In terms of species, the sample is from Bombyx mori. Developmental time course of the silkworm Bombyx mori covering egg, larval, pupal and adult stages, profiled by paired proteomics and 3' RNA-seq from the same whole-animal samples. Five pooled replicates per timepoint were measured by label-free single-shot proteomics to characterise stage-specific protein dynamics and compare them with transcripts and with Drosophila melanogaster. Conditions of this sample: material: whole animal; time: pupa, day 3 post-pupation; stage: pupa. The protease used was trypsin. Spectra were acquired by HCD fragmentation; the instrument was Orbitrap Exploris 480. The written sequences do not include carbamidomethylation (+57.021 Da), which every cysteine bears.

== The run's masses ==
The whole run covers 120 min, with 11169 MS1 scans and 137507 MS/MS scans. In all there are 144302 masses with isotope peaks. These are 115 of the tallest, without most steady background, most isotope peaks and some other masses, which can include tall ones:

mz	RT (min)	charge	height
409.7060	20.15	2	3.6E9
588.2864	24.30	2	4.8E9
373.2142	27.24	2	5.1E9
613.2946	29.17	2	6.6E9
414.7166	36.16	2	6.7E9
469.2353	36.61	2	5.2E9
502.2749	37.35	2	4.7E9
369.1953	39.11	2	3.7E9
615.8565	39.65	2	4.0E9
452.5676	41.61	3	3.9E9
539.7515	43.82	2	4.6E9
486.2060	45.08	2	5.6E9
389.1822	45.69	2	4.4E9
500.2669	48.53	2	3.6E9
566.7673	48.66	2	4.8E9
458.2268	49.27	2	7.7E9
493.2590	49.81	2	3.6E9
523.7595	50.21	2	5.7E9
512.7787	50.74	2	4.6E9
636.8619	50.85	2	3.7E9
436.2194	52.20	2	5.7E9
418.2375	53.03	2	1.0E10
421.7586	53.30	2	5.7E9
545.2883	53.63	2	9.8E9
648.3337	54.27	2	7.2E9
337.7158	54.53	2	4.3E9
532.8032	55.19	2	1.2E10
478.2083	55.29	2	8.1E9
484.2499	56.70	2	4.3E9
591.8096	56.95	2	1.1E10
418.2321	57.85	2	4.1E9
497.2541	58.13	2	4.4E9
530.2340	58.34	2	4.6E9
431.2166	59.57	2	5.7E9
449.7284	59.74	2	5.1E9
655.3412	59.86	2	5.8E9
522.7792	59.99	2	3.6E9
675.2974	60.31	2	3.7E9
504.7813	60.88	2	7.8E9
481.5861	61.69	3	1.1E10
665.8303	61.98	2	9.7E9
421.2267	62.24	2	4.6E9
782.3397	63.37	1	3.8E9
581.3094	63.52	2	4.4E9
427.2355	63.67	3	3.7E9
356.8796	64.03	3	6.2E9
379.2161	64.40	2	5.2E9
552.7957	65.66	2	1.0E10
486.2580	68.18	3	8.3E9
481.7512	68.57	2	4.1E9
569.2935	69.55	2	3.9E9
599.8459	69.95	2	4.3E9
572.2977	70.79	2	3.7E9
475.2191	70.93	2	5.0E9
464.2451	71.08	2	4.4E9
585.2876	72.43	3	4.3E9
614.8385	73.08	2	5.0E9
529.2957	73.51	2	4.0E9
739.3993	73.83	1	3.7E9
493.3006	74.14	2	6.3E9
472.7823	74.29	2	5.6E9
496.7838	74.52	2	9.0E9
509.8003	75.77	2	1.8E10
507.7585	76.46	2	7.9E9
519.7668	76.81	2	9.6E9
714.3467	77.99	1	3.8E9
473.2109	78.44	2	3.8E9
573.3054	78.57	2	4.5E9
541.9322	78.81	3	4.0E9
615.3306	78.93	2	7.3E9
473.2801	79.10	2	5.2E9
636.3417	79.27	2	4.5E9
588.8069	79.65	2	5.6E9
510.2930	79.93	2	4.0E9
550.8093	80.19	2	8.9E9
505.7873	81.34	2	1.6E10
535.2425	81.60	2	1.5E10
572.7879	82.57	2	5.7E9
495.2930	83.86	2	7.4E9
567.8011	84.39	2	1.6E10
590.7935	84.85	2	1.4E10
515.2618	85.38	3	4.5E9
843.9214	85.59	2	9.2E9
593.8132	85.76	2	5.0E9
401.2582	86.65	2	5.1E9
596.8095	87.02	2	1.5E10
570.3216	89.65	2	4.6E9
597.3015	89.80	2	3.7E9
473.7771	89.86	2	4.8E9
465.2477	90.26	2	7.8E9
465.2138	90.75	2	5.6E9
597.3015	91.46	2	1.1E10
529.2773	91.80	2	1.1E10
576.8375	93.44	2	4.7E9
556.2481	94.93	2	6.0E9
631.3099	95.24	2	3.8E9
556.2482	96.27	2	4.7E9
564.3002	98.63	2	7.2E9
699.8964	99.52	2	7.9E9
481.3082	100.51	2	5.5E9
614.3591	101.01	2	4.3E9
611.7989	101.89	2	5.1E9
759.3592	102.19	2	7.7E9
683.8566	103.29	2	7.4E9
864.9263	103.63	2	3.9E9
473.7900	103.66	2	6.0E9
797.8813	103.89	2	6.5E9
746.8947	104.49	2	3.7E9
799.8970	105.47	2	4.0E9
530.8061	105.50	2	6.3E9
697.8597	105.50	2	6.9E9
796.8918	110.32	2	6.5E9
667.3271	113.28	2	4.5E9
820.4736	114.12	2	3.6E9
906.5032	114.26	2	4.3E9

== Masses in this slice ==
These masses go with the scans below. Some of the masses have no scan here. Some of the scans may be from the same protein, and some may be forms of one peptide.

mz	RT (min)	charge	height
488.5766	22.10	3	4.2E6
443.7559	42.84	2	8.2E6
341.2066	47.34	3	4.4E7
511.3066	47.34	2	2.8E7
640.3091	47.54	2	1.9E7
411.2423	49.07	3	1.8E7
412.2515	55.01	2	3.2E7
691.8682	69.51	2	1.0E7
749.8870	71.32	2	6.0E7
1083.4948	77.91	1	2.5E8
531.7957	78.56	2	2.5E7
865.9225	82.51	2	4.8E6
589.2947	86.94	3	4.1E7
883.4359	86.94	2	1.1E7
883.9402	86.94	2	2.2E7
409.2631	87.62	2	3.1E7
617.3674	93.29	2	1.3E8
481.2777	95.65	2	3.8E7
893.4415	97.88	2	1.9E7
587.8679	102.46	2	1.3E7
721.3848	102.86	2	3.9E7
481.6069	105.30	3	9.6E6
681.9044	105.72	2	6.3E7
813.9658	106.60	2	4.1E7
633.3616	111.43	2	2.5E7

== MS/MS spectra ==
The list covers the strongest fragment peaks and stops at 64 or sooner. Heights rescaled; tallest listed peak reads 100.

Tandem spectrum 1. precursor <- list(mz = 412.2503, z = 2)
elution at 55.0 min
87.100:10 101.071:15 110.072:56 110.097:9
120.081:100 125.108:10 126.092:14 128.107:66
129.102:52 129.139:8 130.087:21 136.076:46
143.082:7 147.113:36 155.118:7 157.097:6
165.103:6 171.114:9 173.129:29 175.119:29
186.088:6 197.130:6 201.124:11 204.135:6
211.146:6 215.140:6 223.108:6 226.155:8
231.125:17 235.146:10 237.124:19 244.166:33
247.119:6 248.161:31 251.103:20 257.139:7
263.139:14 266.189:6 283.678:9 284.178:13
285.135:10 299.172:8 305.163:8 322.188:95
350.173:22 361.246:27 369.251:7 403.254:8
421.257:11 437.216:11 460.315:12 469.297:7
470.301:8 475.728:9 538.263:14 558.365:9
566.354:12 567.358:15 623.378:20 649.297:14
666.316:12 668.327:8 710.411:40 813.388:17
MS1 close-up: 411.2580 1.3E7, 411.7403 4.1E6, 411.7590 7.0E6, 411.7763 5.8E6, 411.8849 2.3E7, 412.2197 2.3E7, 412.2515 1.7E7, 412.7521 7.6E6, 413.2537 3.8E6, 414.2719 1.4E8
Likeliest peptide: LSYVLTK - near certain
Protein: asparaginase (A0A8R2AIW2)
Ions assigned: 129.102 (y1-H2O); 136.076 (Y immonium); 710.411 (y6); 147.113 (y1); 248.161 (y2); 173.129 (a2); 361.246 (y3); 350.173 (internal-SYV); 130.087 (y1-NH3); 623.378 (y5); 460.315 (y4); 201.124 (b2)

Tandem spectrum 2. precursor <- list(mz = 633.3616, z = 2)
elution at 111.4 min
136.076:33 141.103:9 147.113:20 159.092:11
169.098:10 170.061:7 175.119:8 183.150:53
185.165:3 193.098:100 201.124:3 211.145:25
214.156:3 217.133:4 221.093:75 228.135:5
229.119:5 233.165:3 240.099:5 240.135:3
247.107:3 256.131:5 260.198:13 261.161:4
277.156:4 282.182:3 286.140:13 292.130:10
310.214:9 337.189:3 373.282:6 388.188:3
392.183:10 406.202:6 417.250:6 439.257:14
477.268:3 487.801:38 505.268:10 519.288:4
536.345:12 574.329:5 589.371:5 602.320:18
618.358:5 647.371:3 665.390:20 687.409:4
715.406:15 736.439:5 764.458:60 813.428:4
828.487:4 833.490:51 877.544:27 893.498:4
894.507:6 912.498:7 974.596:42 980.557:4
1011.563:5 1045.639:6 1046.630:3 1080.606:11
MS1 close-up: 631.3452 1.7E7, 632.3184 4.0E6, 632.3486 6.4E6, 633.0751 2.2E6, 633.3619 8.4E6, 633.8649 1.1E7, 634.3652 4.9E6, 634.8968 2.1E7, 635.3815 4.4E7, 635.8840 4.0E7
Likeliest peptide: GYAPIVEYLLK - near certain
Protein: asparaginase (A0A8R2AIW2)
Ions assigned: 193.098 (a2); 221.093 (b2); 764.458 (y6); 183.150 (internal-PI-CO); 974.596 (y8); 487.801 (y8²⁺); 136.076 (Y immonium); 877.544 (y7); 211.145 (internal-PI); 147.113 (y1); 665.390 (y5); 602.320 (internal-PIVEY); 715.406 (internal-PIVEYL); 439.257 (internal-PIVE); 260.198 (y2); 536.345 (y4); 292.130 (b3); 392.183 (internal-VEY); 505.268 (internal-IVEY); 169.098 (internal-AP); 310.214 (internal-PIV); 141.103 (internal-AP-CO); 373.282 (y3); 1045.639 (y9); 406.202 (internal-EYL); 229.119 (internal-VE); 277.156 (internal-YL); 388.188 (internal-EYL-H2O); 201.124 (internal-VE-CO); 282.182 (internal-API)

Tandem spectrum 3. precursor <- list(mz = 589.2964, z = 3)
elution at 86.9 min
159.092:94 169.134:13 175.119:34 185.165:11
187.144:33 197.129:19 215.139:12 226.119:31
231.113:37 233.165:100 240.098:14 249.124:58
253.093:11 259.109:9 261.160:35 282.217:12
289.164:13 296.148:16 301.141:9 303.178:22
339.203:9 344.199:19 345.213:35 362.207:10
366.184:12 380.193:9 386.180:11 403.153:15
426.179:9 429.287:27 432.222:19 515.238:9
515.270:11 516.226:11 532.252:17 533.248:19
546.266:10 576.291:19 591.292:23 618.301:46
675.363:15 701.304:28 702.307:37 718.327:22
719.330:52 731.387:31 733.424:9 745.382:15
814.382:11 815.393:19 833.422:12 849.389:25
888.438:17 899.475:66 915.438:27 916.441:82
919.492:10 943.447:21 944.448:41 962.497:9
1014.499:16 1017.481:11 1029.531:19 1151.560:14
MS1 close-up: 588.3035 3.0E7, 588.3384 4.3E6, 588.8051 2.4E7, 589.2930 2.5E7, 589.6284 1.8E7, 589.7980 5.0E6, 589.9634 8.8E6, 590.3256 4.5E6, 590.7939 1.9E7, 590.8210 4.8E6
Likeliest peptide: EFPQLHDPALWEQR - near certain
Protein: asparaginase (A0A8R2AIW2)
Ions assigned: 159.092 (W immonium); 899.475 (y7); 249.124 (a2); 618.301 (y4); 175.119 (y1); 731.387 (y5); 849.389 (b7-H2O); 591.292 (internal-PQLHD); 303.178 (y2); 432.222 (y3); 1014.499 (y8); 745.382 (y12²⁺); 1151.560 (y9); 1017.481 (b9-H2O); 301.141 (y4-NH3²⁺); 339.203 (internal-PQL); 259.109 (b2-H2O)

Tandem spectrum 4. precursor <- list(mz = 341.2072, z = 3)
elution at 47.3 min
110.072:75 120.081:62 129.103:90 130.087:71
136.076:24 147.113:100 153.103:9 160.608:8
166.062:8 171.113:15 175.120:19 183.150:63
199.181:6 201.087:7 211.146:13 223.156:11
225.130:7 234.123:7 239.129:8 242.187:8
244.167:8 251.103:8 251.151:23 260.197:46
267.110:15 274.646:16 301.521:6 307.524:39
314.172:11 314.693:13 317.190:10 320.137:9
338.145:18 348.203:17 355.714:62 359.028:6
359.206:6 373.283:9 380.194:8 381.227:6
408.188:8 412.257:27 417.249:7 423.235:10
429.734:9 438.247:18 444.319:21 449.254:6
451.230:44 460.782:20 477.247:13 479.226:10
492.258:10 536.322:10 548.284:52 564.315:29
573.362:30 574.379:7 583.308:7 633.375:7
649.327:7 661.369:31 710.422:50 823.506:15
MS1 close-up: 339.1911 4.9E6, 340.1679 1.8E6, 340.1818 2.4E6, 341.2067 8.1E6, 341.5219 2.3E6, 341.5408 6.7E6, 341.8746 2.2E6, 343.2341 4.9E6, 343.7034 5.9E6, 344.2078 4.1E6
Likeliest peptide: TPLHEAILK - near certain
Protein: asparaginase (A0A8R2AIW2)
Ions assigned: 147.113 (y1); 129.103 (y1-H2O); 110.072 (H immonium); 130.087 (y1-NH3); 183.150 (internal-PL-CO); 355.714 (y6²⁺); 548.284 (internal-PLHEA); 710.422 (y6); 260.197 (y2); 451.230 (internal-LHEA); 307.524 (y8³⁺); 661.369 (internal-PLHEAI); 573.362 (y5); 412.257 (y7²⁺); 251.151 (internal-LH); 444.319 (y4); 460.782 (y8²⁺); 338.145 (internal-HEA); 348.203 (internal-PLH); 267.110 (internal-HE); 171.113 (a2); 823.506 (y7); 477.247 (internal-PLHE); 211.146 (internal-PL); 223.156 (internal-LH-CO); 314.172 (internal-EAI); 373.283 (y3); 320.137 (internal-HEA-H2O); 380.194 (internal-LHE); 242.187 (y2-H2O); 201.087 (internal-EA); 649.327 (b6); 225.130 (b4²⁺); 449.254 (b4)

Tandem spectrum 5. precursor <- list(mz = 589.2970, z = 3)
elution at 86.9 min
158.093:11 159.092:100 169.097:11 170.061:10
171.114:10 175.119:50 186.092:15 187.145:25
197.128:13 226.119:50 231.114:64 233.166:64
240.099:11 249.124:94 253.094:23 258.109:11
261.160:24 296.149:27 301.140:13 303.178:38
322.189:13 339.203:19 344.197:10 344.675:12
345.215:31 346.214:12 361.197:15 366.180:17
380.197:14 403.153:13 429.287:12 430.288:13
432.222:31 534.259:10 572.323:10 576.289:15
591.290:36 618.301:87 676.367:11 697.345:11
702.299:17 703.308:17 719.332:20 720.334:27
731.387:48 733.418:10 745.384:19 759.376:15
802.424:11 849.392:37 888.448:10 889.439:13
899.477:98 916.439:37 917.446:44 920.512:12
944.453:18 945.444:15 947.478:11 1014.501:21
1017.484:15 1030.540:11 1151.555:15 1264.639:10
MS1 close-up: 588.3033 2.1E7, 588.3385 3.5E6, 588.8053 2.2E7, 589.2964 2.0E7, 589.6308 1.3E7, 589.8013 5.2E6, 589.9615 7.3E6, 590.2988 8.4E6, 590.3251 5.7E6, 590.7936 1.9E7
The same precursor as scan 3 and at about the same time. Shared peaks include scan 3's y2, y3, y4, y5, y7, y8, y9 and y12²⁺.
Likeliest peptide: EFPQLHDPALWEQR - near certain
Protein: asparaginase (A0A8R2AIW2)
Ions assigned: 159.092 (W immonium); 899.477 (y7); 249.124 (a2); 618.301 (y4); 226.119 (internal-PQ); 175.119 (y1); 731.387 (y5); 303.178 (y2); 849.392 (b7-H2O); 591.290 (internal-PQLHD); 432.222 (y3); 253.094 (internal-HD); 1014.501 (y8); 339.203 (internal-PQL); 745.384 (y12²⁺); 366.180 (internal-LHD); 576.289 (y9²⁺); 1017.484 (b9-H2O); 1151.555 (y9); 301.140 (y4-NH3²⁺); 158.093 (y1-NH3); 258.109 (internal-EQ); 802.424 (y6); 169.097 (internal-PA); 240.099 (internal-EQ-H2O); 1264.639 (y10)

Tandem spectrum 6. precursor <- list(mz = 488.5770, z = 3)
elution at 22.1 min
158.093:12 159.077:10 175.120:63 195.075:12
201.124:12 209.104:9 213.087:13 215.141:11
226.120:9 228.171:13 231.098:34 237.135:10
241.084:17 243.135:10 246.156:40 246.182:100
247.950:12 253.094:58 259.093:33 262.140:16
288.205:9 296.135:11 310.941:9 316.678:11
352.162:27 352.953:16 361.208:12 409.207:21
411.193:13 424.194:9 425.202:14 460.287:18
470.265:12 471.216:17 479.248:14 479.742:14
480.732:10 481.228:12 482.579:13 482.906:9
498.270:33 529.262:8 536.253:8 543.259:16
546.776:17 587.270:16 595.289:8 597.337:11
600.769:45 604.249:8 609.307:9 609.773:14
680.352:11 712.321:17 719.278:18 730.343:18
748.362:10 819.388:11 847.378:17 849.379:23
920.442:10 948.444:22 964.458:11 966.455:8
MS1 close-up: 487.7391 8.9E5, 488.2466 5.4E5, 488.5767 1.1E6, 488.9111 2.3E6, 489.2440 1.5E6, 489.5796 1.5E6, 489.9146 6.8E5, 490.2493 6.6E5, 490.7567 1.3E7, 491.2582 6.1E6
Likeliest peptide: no peptide assigned

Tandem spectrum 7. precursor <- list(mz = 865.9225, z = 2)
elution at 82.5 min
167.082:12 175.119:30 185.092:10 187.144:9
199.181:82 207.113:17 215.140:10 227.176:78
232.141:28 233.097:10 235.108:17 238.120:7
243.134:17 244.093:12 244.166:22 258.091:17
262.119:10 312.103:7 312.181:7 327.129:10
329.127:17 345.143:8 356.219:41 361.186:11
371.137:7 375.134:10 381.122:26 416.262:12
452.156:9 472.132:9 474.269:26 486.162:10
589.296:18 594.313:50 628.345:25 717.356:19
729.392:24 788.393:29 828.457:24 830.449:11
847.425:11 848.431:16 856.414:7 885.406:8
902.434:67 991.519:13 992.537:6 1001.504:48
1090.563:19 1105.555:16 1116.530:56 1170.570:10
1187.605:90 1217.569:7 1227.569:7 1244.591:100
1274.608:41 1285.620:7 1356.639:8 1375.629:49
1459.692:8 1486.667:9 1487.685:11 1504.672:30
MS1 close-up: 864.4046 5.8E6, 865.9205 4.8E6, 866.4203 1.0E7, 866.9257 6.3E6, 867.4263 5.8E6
Likeliest peptide: LLEMGADVNAQDLEGR - near certain
Protein: asparaginase (A0A8R2AIW2)
Ions assigned: 1244.591 (y12); 199.181 (a2); 227.176 (b2); 902.434 (y8); 1116.530 (y10); 1375.629 (y13); 1001.504 (y9); 356.219 (b3); 175.119 (y1); 1504.672 (y14); 788.393 (y7); 232.141 (y2); 474.269 (y4); 717.356 (y6); 589.296 (y5); 243.134 (internal-LE); 244.093 (internal-QD); 361.186 (y3); 215.140 (internal-LE-CO); 375.134 (internal-MGAD); 1486.667 (y14-H2O); 885.406 (y8-NH3); 1227.569 (y12-NH3)

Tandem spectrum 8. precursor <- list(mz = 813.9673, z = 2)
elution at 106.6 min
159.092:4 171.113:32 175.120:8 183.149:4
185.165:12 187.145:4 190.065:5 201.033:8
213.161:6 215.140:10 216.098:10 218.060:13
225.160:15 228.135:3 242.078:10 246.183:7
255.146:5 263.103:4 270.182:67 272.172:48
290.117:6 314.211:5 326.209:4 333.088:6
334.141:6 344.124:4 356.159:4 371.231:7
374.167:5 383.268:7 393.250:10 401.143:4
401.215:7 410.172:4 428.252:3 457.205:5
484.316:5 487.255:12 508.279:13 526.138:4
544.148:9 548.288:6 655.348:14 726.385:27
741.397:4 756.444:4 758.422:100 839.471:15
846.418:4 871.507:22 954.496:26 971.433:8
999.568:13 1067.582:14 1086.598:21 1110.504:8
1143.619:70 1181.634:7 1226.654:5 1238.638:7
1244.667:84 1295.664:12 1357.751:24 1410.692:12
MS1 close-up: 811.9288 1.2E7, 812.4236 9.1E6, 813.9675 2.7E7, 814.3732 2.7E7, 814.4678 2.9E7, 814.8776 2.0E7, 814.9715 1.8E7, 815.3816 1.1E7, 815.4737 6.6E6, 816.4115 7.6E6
Likeliest peptide: GIVITGSQIPIFEPR - near certain
Protein: asparaginase (A0A8R2AIW2)
Ions assigned: 758.422 (y6); 1244.667 (y11); 1143.619 (y10); 270.182 (b3); 272.172 (y2); 171.113 (b2); 1357.751 (y12); 871.507 (y7); 1086.598 (y9); 999.568 (y8); 185.165 (internal-IV-CO); 487.255 (internal-PIFE); 216.098 (internal-SQ); 215.140 (internal-IT); 175.120 (y1); 371.231 (internal-VITG); 401.215 (y3); 383.268 (b4); 548.288 (y4); 213.161 (internal-IV); 374.167 (internal-TGSQ); 255.146 (y2-NH3); 484.316 (b5); 1226.654 (y11-H2O); 314.211 (internal-VIT); 187.145 (internal-IT-CO); 741.397 (y6-NH3)

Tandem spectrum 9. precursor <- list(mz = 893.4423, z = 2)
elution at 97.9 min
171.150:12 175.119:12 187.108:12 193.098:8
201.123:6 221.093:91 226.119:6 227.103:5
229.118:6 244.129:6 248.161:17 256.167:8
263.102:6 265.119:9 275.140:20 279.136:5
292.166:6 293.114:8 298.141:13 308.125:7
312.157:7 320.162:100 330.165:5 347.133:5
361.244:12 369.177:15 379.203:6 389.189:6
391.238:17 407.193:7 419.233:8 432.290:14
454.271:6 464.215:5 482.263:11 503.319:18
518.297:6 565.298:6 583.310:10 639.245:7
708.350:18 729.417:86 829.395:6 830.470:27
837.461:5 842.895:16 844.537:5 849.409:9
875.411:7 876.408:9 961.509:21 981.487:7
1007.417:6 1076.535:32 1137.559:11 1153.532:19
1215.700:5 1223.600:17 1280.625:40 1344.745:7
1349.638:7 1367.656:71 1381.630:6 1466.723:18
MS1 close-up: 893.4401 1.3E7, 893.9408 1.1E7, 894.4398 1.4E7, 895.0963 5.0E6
Likeliest peptide: YGVVSGFDMTPEAALTK - near certain
Protein: asparaginase (A0A8R2AIW2)
Ions assigned: 320.162 (b3); 221.093 (b2); 729.417 (y7); 1367.656 (y13); 1280.625 (y12); 1076.535 (y10); 830.470 (y8); 961.509 (y9); 503.319 (y5); 1466.723 (y14); 391.238 (a4); 1223.600 (y11); 248.161 (y2); 369.177 (internal-PEAA); 298.141 (internal-PEA); 361.244 (y3); 187.108 (internal-VS); 482.263 (internal-PEAAL); 583.310 (internal-PEAALT); 193.098 (a2); 256.167 (internal-GVV); 419.233 (b4); 1349.638 (y13-H2O); 226.119 (internal-VSG-H2O); 244.129 (internal-VSG); 292.166 (a3); 263.102 (internal-FD); 227.103 (internal-PE)
Likely interfering peptide: ISELEEELKVVGNSLK (2+), giving 201.123 (b2); 330.165 (b3); 518.297 (y5); 1215.700 (y11); 1344.745 (y12)

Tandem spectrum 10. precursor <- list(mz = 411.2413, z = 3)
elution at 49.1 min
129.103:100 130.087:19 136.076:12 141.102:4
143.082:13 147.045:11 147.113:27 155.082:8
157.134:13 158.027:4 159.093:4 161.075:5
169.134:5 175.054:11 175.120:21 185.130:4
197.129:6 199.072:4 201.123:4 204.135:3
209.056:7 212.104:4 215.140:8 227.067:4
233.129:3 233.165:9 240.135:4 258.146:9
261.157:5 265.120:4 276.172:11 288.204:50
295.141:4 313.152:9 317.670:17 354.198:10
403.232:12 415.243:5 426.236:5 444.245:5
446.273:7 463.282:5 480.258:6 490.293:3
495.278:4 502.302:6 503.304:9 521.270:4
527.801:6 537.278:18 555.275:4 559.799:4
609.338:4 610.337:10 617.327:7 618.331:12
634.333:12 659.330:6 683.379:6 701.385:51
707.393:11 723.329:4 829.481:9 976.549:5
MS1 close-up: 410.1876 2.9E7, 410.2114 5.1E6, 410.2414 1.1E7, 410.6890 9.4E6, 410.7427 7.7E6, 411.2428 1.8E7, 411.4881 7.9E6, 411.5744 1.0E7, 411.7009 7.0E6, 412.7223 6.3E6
Likeliest peptide: AAIFKPNTIEK - near certain
Protein: asparaginase (A0A8R2AIW2)
Ions assigned: 129.103 (y1-H2O); 701.385 (y6); 147.113 (y1); 130.087 (y1-NH3); 143.082 (b2); 403.232 (b4); 829.481 (y7); 313.152 (internal-PNT); 258.146 (y2-H2O); 683.379 (y6-H2O); 426.236 (internal-PNTI); 976.549 (y8); 415.243 (y7²⁺); 555.275 (internal-PNTIE); 295.141 (internal-PNT-H2O); 490.293 (y4)

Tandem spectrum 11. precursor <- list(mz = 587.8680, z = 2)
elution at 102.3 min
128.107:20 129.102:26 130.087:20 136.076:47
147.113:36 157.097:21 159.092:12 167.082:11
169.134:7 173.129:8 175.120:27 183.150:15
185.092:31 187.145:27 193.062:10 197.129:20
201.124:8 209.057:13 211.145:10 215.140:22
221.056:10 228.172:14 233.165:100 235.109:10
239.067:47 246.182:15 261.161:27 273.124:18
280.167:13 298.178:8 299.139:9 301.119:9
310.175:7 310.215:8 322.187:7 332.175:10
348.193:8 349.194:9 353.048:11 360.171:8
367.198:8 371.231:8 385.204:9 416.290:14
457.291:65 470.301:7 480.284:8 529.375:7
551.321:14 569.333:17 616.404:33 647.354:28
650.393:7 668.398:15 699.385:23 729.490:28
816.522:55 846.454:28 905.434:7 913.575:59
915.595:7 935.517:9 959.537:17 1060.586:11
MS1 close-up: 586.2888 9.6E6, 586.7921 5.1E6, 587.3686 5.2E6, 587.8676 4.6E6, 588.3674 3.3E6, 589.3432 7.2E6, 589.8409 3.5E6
Likeliest peptide: IFPSISIAVVK selected as M+1 - near certain
Protein: asparaginase (A0A8R2AIW2)
Ions assigned: 233.165 (a2); 457.291 (y9²⁺); 913.575 (y9); 816.522 (y8); 147.113 (y1); 616.404 (y6); 729.490 (y7); 261.161 (b2); 129.102 (y1-H2O); 130.087 (y1-NH3); 569.333 (internal-PSISIA); 246.182 (y2); 416.290 (y4); 228.172 (y2-H2O); 280.167 (internal-PSI-H2O); 298.178 (internal-PSI); 371.231 (internal-SIAV); 529.375 (y5)

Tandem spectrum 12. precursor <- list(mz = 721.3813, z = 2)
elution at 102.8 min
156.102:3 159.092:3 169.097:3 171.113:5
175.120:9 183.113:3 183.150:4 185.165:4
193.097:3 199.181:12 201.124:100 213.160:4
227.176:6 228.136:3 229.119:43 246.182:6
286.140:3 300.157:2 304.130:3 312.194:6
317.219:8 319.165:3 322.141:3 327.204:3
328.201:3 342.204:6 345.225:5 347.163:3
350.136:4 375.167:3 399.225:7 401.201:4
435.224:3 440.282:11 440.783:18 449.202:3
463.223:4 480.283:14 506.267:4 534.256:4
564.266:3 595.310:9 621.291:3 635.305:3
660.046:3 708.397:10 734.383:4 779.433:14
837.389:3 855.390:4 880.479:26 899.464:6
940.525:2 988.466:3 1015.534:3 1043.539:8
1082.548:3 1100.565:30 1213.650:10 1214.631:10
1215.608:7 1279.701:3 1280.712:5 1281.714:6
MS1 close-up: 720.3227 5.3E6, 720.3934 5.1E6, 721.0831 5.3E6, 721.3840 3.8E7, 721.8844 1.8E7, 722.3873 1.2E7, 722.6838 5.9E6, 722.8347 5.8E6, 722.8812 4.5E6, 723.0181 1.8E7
Likeliest peptide: DILGYTALDYAVK - near certain
Protein: asparaginase (A0A8R2AIW2)
Ions assigned: 201.124 (a2); 229.119 (b2); 1100.565 (y10); 880.479 (y8); 779.433 (y7); 480.283 (y4); 199.181 (internal-IL-CO); 708.397 (y6); 1213.650 (y11); 595.310 (y5); 317.219 (y3); 1043.539 (y9); 399.225 (b4); 342.204 (b3); 227.176 (internal-IL); 246.182 (y2); 171.113 (internal-LG); 350.136 (internal-DYA); 463.223 (internal-ALDY); 401.201 (internal-TALD); 449.202 (internal-DYAV); 322.141 (internal-GYT); 304.130 (internal-GYT-H2O); 435.224 (internal-LGYT); 1082.548 (y10-H2O); 300.157 (internal-ALD)

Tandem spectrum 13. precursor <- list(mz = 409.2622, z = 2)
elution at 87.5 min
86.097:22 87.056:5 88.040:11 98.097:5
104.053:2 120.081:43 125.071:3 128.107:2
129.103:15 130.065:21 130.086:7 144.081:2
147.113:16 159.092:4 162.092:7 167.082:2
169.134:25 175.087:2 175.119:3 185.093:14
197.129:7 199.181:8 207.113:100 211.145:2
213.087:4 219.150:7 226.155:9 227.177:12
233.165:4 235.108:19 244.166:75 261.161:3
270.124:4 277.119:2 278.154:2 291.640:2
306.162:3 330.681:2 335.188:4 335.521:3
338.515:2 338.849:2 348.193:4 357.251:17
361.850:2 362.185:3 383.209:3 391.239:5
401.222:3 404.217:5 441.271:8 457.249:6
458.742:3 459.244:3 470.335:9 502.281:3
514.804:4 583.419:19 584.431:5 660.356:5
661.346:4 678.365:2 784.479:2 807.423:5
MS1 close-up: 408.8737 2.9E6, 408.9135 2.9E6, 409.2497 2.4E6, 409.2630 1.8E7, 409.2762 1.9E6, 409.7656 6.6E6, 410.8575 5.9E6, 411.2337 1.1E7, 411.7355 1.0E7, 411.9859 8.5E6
Likeliest peptide: SFLILPK - likely or SFIILPK - long shot
The sequence fits with Ile and with Leu.
Protein: asparaginase (A0A8R2AIW2)
Ions assigned (first sequence): 207.113 (a2); 244.166 (y2); 120.081 (F immonium); 86.097 (L/I immonium); 583.419 (y5); 235.108 (b2); 357.251 (y3); 147.113 (y1); 129.103 (y1-H2O); 227.177 (internal-LI); 226.155 (y2-H2O); 470.335 (y4); 199.181 (internal-LI-CO); 130.086 (y1-NH3); 348.193 (b3); 233.165 (internal-FL-CO); 261.161 (internal-FL); 211.145 (internal-LP)

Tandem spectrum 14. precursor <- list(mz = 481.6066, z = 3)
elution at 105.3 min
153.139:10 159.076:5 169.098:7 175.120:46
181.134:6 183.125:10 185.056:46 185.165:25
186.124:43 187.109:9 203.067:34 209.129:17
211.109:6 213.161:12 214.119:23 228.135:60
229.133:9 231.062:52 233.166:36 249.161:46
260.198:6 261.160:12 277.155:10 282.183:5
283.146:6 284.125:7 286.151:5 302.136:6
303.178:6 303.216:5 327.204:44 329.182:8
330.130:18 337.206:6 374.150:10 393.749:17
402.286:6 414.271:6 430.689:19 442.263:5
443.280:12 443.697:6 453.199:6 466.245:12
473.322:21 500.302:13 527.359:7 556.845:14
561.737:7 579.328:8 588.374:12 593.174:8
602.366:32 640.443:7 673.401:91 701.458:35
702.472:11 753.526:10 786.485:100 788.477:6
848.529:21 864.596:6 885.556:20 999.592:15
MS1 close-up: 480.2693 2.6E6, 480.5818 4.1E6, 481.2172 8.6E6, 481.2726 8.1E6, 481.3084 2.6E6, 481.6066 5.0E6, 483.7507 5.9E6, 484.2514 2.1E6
Likeliest peptide: DDVLNVLAEAVKR selected as M+1 - near certain
Protein: asparaginase (A0A8R2AIW2)
Ions assigned: 786.485 (y7); 673.401 (y6); 228.135 (internal-LN); 231.062 (b2); 175.120 (y1); 327.204 (internal-VLN); 186.124 (internal-NV-CO); 203.067 (a2); 602.366 (y5); 185.165 (internal-VL-CO); 214.119 (internal-NV); 473.322 (y4); 885.556 (y8); 330.130 (b3); 393.749 (y7²⁺); 999.592 (y9); 556.845 (y10²⁺); 500.302 (y9²⁺); 213.161 (internal-VL); 443.280 (y8²⁺); 402.286 (y3); 337.206 (y6²⁺); 302.136 (a3); 303.216 (y2)

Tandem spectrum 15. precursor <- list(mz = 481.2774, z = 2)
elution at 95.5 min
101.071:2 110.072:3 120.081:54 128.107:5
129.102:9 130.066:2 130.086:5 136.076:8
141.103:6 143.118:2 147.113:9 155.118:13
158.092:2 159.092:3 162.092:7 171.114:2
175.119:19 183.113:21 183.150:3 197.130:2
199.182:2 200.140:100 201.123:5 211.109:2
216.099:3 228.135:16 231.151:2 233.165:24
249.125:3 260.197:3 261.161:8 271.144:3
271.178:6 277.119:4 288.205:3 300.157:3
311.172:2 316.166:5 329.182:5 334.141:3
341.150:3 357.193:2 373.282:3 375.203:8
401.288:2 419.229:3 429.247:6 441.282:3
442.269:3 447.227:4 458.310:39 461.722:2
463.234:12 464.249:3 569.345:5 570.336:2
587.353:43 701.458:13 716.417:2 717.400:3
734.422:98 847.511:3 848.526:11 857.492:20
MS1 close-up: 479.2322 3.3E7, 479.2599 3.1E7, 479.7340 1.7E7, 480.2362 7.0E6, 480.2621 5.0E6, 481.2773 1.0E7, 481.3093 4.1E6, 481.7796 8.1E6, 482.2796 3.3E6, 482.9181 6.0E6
Likeliest peptide: NLFEGLIR - near certain
Protein: asparaginase (A0A8R2AIW2)
Ions assigned: 200.140 (a2); 734.422 (y6); 120.081 (F immonium); 587.353 (y5); 458.310 (y4); 233.165 (internal-LF-CO); 175.119 (y1); 228.135 (b2); 261.161 (internal-LF); 375.203 (b3); 271.178 (y2-NH3); 569.345 (y5-H2O); 277.119 (internal-FE); 447.227 (internal-LFEG); 717.400 (y6-NH3); 288.205 (y2); 249.125 (internal-FE-CO); 334.141 (internal-FEG); 847.511 (y7); 300.157 (internal-EGL); 441.282 (y4-NH3); 357.193 (b3-H2O); 211.109 (b2-NH3); 143.118 (internal-GL-CO); 171.114 (internal-GL); 401.288 (y3); 158.092 (y1-NH3); 716.417 (y6-H2O)

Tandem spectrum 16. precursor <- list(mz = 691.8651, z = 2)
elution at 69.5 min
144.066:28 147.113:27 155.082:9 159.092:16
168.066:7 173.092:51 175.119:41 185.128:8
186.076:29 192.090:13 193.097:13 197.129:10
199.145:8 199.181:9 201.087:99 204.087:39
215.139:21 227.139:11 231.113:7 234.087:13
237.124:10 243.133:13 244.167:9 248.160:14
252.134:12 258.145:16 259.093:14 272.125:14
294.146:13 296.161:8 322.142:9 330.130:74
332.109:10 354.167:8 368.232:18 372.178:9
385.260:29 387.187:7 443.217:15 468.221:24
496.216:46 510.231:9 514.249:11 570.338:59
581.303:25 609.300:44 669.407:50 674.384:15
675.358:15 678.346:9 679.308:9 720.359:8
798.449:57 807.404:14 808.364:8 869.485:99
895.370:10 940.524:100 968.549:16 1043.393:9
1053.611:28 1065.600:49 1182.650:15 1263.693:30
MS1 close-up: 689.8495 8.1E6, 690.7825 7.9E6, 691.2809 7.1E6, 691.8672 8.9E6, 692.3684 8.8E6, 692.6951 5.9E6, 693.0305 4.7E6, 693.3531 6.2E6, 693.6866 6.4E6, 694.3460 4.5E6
Likeliest peptide: AEELAAEVGQPLR - near certain
Protein: MPN domain-containing protein (A0A8R2AGE5)
Ions assigned: 940.524 (y9); 201.087 (b2); 869.485 (y8); 330.130 (b3); 570.338 (y5); 798.449 (y7); 173.092 (a2); 669.407 (y6); 175.119 (y1); 385.260 (y3); 1053.611 (y10); 215.139 (internal-EL-CO); 368.232 (y3-NH3); 443.217 (b4); 1182.650 (y11); 259.093 (internal-EE); 272.125 (internal-AAE); 243.133 (internal-EL); 514.249 (b5); 372.178 (internal-EEL); 354.167 (internal-EEL-H2O); 185.128 (internal-LA)

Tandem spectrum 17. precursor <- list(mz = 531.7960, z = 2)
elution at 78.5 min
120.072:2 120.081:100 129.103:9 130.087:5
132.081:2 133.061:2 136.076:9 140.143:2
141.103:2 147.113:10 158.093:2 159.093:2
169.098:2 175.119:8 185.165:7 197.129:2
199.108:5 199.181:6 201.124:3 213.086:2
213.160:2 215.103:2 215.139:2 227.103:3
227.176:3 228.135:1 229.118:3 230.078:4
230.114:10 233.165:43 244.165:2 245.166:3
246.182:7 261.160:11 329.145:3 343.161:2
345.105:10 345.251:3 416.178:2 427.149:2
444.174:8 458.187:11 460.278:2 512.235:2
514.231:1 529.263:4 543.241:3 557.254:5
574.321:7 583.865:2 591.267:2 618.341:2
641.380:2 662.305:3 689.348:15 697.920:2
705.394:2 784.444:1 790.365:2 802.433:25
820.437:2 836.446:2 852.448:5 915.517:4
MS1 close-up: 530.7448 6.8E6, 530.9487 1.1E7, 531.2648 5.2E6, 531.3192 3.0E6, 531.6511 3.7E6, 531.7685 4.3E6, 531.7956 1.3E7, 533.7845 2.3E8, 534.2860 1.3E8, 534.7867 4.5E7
Likeliest peptide: FLIDNDVVK - near certain
Protein: asparaginase (A0A8R2AIW2)
Ions assigned: 120.081 (F immonium); 233.165 (a2); 802.433 (y7); 689.348 (y6); 458.187 (internal-IDND); 261.160 (b2); 345.105 (internal-DND); 147.113 (y1); 129.103 (y1-H2O); 444.174 (internal-DNDV); 574.321 (y5); 246.182 (y2); 199.181 (internal-LI-CO); 130.087 (y1-NH3); 915.517 (y8); 230.078 (internal-DN); 329.145 (internal-NDV); 345.251 (y3); 201.124 (internal-ID-CO); 229.118 (internal-ID); 227.176 (internal-LI); 343.161 (internal-IDN); 215.103 (internal-DV); 460.278 (y4)

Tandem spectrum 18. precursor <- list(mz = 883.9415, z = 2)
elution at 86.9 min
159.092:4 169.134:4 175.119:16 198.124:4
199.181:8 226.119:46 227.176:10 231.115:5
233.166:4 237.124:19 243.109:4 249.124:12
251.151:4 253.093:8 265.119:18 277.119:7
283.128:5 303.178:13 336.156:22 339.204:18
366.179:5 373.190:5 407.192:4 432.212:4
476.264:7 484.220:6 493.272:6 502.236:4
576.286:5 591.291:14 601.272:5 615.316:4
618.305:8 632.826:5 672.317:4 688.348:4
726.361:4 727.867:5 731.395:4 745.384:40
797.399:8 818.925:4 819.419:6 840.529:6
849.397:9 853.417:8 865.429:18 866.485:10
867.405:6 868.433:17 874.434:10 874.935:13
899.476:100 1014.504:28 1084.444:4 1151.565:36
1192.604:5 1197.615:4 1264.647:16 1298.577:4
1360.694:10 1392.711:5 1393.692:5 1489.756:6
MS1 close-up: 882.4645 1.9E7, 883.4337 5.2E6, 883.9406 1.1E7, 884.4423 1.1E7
Likeliest peptide: EFPQLHDPALWEQR selected as M+1 - near certain
Protein: asparaginase (A0A8R2AIW2)
Ions assigned: 899.476 (y7); 226.119 (internal-PQ); 745.384 (y12²⁺); 1151.565 (y9); 1014.504 (y8); 339.204 (internal-PQL); 175.119 (y1); 1264.647 (y10); 591.291 (internal-PQLHD); 303.178 (y2); 874.935 (precursor-NH3²⁺); 249.124 (a2); 874.434 (precursor-H2O²⁺); 849.397 (b7-H2O); 618.305 (y4); 253.093 (internal-HD); 277.119 (b2); 476.264 (internal-PQLH); 484.220 (b4-H2O); 819.419 (y13²⁺ iso1); 867.405 (b7); 1489.756 (y12); 601.272 (y4-NH3); 1392.711 (y11); 366.179 (internal-LHD); 373.190 (internal-FPQ); 576.286 (y9²⁺); 632.826 (y10²⁺); 731.395 (y5); 251.151 (internal-LH); 502.236 (b4); 615.316 (b5); 818.925 (y13²⁺); 159.092 (W immonium); 198.124 (internal-PQ-CO); 688.348 (y11-NH3²⁺)

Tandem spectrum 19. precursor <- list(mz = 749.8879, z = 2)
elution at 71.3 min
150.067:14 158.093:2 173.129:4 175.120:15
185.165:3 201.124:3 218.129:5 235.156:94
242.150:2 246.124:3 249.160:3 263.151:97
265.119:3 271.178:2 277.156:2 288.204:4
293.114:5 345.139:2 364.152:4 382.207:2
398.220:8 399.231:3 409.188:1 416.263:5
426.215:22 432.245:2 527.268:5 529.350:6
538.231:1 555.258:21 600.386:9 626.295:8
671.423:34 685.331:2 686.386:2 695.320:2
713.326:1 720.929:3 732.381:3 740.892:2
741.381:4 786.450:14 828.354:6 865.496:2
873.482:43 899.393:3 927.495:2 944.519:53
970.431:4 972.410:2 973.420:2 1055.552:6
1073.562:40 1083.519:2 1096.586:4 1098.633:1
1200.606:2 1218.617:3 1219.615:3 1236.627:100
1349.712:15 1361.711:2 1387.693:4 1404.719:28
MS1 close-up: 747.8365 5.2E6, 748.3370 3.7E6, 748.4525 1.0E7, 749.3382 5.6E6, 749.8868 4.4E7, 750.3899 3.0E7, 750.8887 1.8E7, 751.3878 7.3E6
Likeliest peptide: no reliable match

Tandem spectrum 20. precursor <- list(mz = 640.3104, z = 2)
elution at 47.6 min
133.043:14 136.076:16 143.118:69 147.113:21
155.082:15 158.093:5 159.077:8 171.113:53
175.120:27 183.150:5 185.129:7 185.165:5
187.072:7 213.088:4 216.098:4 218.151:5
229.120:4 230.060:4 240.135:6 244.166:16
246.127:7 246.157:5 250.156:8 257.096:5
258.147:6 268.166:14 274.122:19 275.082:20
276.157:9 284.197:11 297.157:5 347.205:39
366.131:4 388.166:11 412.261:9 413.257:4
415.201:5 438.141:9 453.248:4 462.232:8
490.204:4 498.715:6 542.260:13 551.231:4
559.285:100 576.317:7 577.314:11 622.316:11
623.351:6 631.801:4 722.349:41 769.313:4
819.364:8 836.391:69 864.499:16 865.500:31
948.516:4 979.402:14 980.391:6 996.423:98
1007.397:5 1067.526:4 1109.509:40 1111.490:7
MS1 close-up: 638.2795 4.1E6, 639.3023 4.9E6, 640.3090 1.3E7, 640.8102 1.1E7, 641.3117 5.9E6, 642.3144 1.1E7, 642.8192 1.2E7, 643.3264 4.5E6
Likeliest peptide: AVICNYPDTAR - near certain
Protein: asparaginase (A0A8R2AIW2)
Ions assigned: 559.285 (y5); 996.423 (y8); 143.118 (a2); 836.391 (y7); 171.113 (b2); 722.349 (y6); 1109.509 (y9); 347.205 (y3); 175.120 (y1); 275.082 (internal-CN); 274.122 (internal-IC); 136.076 (Y immonium); 133.043 (C(cam) immonium); 979.402 (y8-NH3); 542.260 (y5-NH3); 388.166 (internal-ICN); 284.197 (b3); 819.364 (y7-NH3); 462.232 (y4); 246.127 (internal-IC-CO); 498.715 (y8²⁺); 246.157 (y2); 158.093 (y1-NH3); 490.204 (y8-NH3²⁺); 551.231 (internal-ICNY); 631.801 (precursor-NH3²⁺); 213.088 (internal-PD)

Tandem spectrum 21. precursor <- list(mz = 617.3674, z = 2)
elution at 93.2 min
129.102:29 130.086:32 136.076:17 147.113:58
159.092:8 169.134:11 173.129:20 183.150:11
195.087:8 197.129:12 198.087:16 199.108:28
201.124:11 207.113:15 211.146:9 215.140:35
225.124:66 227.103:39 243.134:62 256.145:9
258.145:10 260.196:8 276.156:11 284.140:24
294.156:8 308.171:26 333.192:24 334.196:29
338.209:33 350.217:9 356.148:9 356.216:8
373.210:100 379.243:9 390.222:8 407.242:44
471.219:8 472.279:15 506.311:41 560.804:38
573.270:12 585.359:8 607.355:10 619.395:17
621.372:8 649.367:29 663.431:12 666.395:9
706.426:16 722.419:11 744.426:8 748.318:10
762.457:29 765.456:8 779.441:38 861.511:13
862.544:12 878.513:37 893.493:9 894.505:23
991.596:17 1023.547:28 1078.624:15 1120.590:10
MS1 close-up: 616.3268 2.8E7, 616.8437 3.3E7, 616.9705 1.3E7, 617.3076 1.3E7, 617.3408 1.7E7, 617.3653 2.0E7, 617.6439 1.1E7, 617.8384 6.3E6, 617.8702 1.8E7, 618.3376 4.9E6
Likeliest peptide: LELVSAAKKM(ox)K - toss-up
Protein: Trafficking protein particle complex subunit 10 (A0A8R2C8N8), if the peptide is right
Ions assigned: 225.124 (b2-H2O); 243.134 (b2); 147.113 (y1); 779.441 (y7); 878.513 (y8); 215.140 (a2); 338.209 (b3-H2O); 130.086 (y1-NH3); 129.102 (y1-H2O); 991.596 (y9); 258.145 (internal-VSA); 621.372 (y5); 390.222 (y7²⁺); 356.216 (b3)

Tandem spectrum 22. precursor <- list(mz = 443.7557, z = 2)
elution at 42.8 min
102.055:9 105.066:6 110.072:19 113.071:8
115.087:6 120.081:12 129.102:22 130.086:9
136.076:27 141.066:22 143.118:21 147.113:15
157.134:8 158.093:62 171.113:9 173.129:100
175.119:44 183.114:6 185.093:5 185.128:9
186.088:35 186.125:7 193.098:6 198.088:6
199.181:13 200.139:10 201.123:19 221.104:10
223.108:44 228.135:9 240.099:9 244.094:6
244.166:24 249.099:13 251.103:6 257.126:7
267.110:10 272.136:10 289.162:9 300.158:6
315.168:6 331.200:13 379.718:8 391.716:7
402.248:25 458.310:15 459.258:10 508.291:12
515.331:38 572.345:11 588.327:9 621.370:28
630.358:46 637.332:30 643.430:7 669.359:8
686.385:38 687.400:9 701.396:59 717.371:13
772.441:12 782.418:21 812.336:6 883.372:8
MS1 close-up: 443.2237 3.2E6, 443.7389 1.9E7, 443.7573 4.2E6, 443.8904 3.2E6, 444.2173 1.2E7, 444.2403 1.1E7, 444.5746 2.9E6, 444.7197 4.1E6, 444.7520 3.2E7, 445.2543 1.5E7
Likeliest peptide: SLNIQSPK - very likely
Protein: asparaginase (A0A8R2AIW2)
Ions assigned: 173.129 (a2); 686.385 (y6); 244.166 (y2); 129.102 (y1-H2O); 201.123 (b2); 147.113 (y1); 331.200 (y3); 572.345 (y5); 459.258 (y4); 130.086 (y1-NH3); 669.359 (y6-NH3); 315.168 (b3); 183.114 (b2-H2O)
Likely interfering peptide: NAADIINR (2+), giving 175.119 (y1); 186.088 (b2); 257.126 (b3); 289.162 (y2); 402.248 (y3); 515.331 (y4); 630.358 (y5); 701.396 (y6)

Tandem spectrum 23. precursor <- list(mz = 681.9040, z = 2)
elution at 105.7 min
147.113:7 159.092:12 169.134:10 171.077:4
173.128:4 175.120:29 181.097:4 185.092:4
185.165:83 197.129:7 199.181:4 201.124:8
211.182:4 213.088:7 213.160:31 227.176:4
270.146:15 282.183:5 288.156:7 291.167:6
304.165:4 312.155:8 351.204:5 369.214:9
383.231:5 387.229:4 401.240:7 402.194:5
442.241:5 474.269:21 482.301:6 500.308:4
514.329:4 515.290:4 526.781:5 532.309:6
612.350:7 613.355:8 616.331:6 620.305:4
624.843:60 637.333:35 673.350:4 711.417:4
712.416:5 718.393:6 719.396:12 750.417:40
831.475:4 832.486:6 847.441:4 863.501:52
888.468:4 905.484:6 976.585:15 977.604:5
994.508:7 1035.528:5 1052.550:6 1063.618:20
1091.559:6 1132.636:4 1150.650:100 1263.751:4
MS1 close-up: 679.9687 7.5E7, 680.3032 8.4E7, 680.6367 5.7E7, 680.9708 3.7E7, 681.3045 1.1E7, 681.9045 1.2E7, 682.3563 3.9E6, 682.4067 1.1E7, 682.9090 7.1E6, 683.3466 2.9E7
Likeliest peptide: VISSLLLYGIER - near certain
Protein: asparaginase (A0A8R2AIW2)
Ions assigned: 1150.650 (y10); 185.165 (a2); 863.501 (y7); 750.417 (y6); 637.333 (y5); 213.160 (b2); 175.120 (y1); 474.269 (y4); 1063.618 (y9); 976.585 (y8); 270.146 (internal-ISS-H2O); 369.214 (b4-H2O); 201.124 (internal-IS); 401.240 (internal-ISSL); 288.156 (internal-ISS); 532.309 (y9²⁺); 482.301 (b5-H2O); 282.183 (b3-H2O); 387.229 (b4); 173.128 (internal-IS-CO); 199.181 (internal-LL-CO); 304.165 (y2); 620.305 (y5-NH3); 500.308 (b5); 227.176 (internal-LL); 1132.636 (y10-H2O)

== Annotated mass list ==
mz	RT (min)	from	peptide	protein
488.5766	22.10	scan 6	not assigned	-
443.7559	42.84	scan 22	SLNIQSPK	asparaginase (A0A8R2AIW2)
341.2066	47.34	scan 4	TPLHEAILK	asparaginase (A0A8R2AIW2)
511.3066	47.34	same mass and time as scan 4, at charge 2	TPLHEAILK	asparaginase (A0A8R2AIW2)
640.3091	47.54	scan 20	AVICNYPDTAR	asparaginase (A0A8R2AIW2)
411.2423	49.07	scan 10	AAIFKPNTIEK	asparaginase (A0A8R2AIW2)
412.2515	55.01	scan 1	LSYVLTK	asparaginase (A0A8R2AIW2)
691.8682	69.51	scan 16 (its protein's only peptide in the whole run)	AEELAAEVGQPLR	MPN domain-containing protein (A0A8R2AGE5) (rests on one peptide)
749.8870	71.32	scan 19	not assigned	-
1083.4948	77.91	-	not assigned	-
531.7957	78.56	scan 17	FLIDNDVVK	asparaginase (A0A8R2AIW2)
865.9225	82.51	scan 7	LLEMGADVNAQDLEGR	asparaginase (A0A8R2AIW2)
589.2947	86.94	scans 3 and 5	EFPQLHDPALWEQR	asparaginase (A0A8R2AIW2)
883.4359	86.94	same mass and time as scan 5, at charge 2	EFPQLHDPALWEQR	asparaginase (A0A8R2AIW2)
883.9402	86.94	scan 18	EFPQLHDPALWEQR selected as M+1	asparaginase (A0A8R2AIW2)
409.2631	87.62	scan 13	SFLILPK (I or L uncertain)	asparaginase (A0A8R2AIW2)
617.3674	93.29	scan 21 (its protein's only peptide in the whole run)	LELVSAAKKM(ox)K (uncertain)	Trafficking protein particle complex subunit 10 (A0A8R2C8N8), if the peptide is right (rests on one peptide)
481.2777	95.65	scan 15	NLFEGLIR	asparaginase (A0A8R2AIW2)
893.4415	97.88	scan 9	YGVVSGFDMTPEAALTK	asparaginase (A0A8R2AIW2)
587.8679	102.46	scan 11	IFPSISIAVVK selected as M+1	asparaginase (A0A8R2AIW2)
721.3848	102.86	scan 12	DILGYTALDYAVK	asparaginase (A0A8R2AIW2)
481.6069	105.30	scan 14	DDVLNVLAEAVKR selected as M+1	asparaginase (A0A8R2AIW2)
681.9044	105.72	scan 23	VISSLLLYGIER	asparaginase (A0A8R2AIW2)
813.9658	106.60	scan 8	GIVITGSQIPIFEPR	asparaginase (A0A8R2AIW2)
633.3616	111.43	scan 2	GYAPIVEYLLK	asparaginase (A0A8R2AIW2)

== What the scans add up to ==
- Scans 1, 2, 3, 4, 5, 7, 8, 9, 10, 11, 12, 13, 14, 15, 17, 18, 20, 22 and 23: 17 peptides of asparaginase (A0A8R2AIW2). These scans cover residues 79-100, 109-115, 187-201, 268-278, 294-304, 329-341, 369-392, 432-439, 448-459, 468-503, 589-608 and 612-624 of its 635 residues.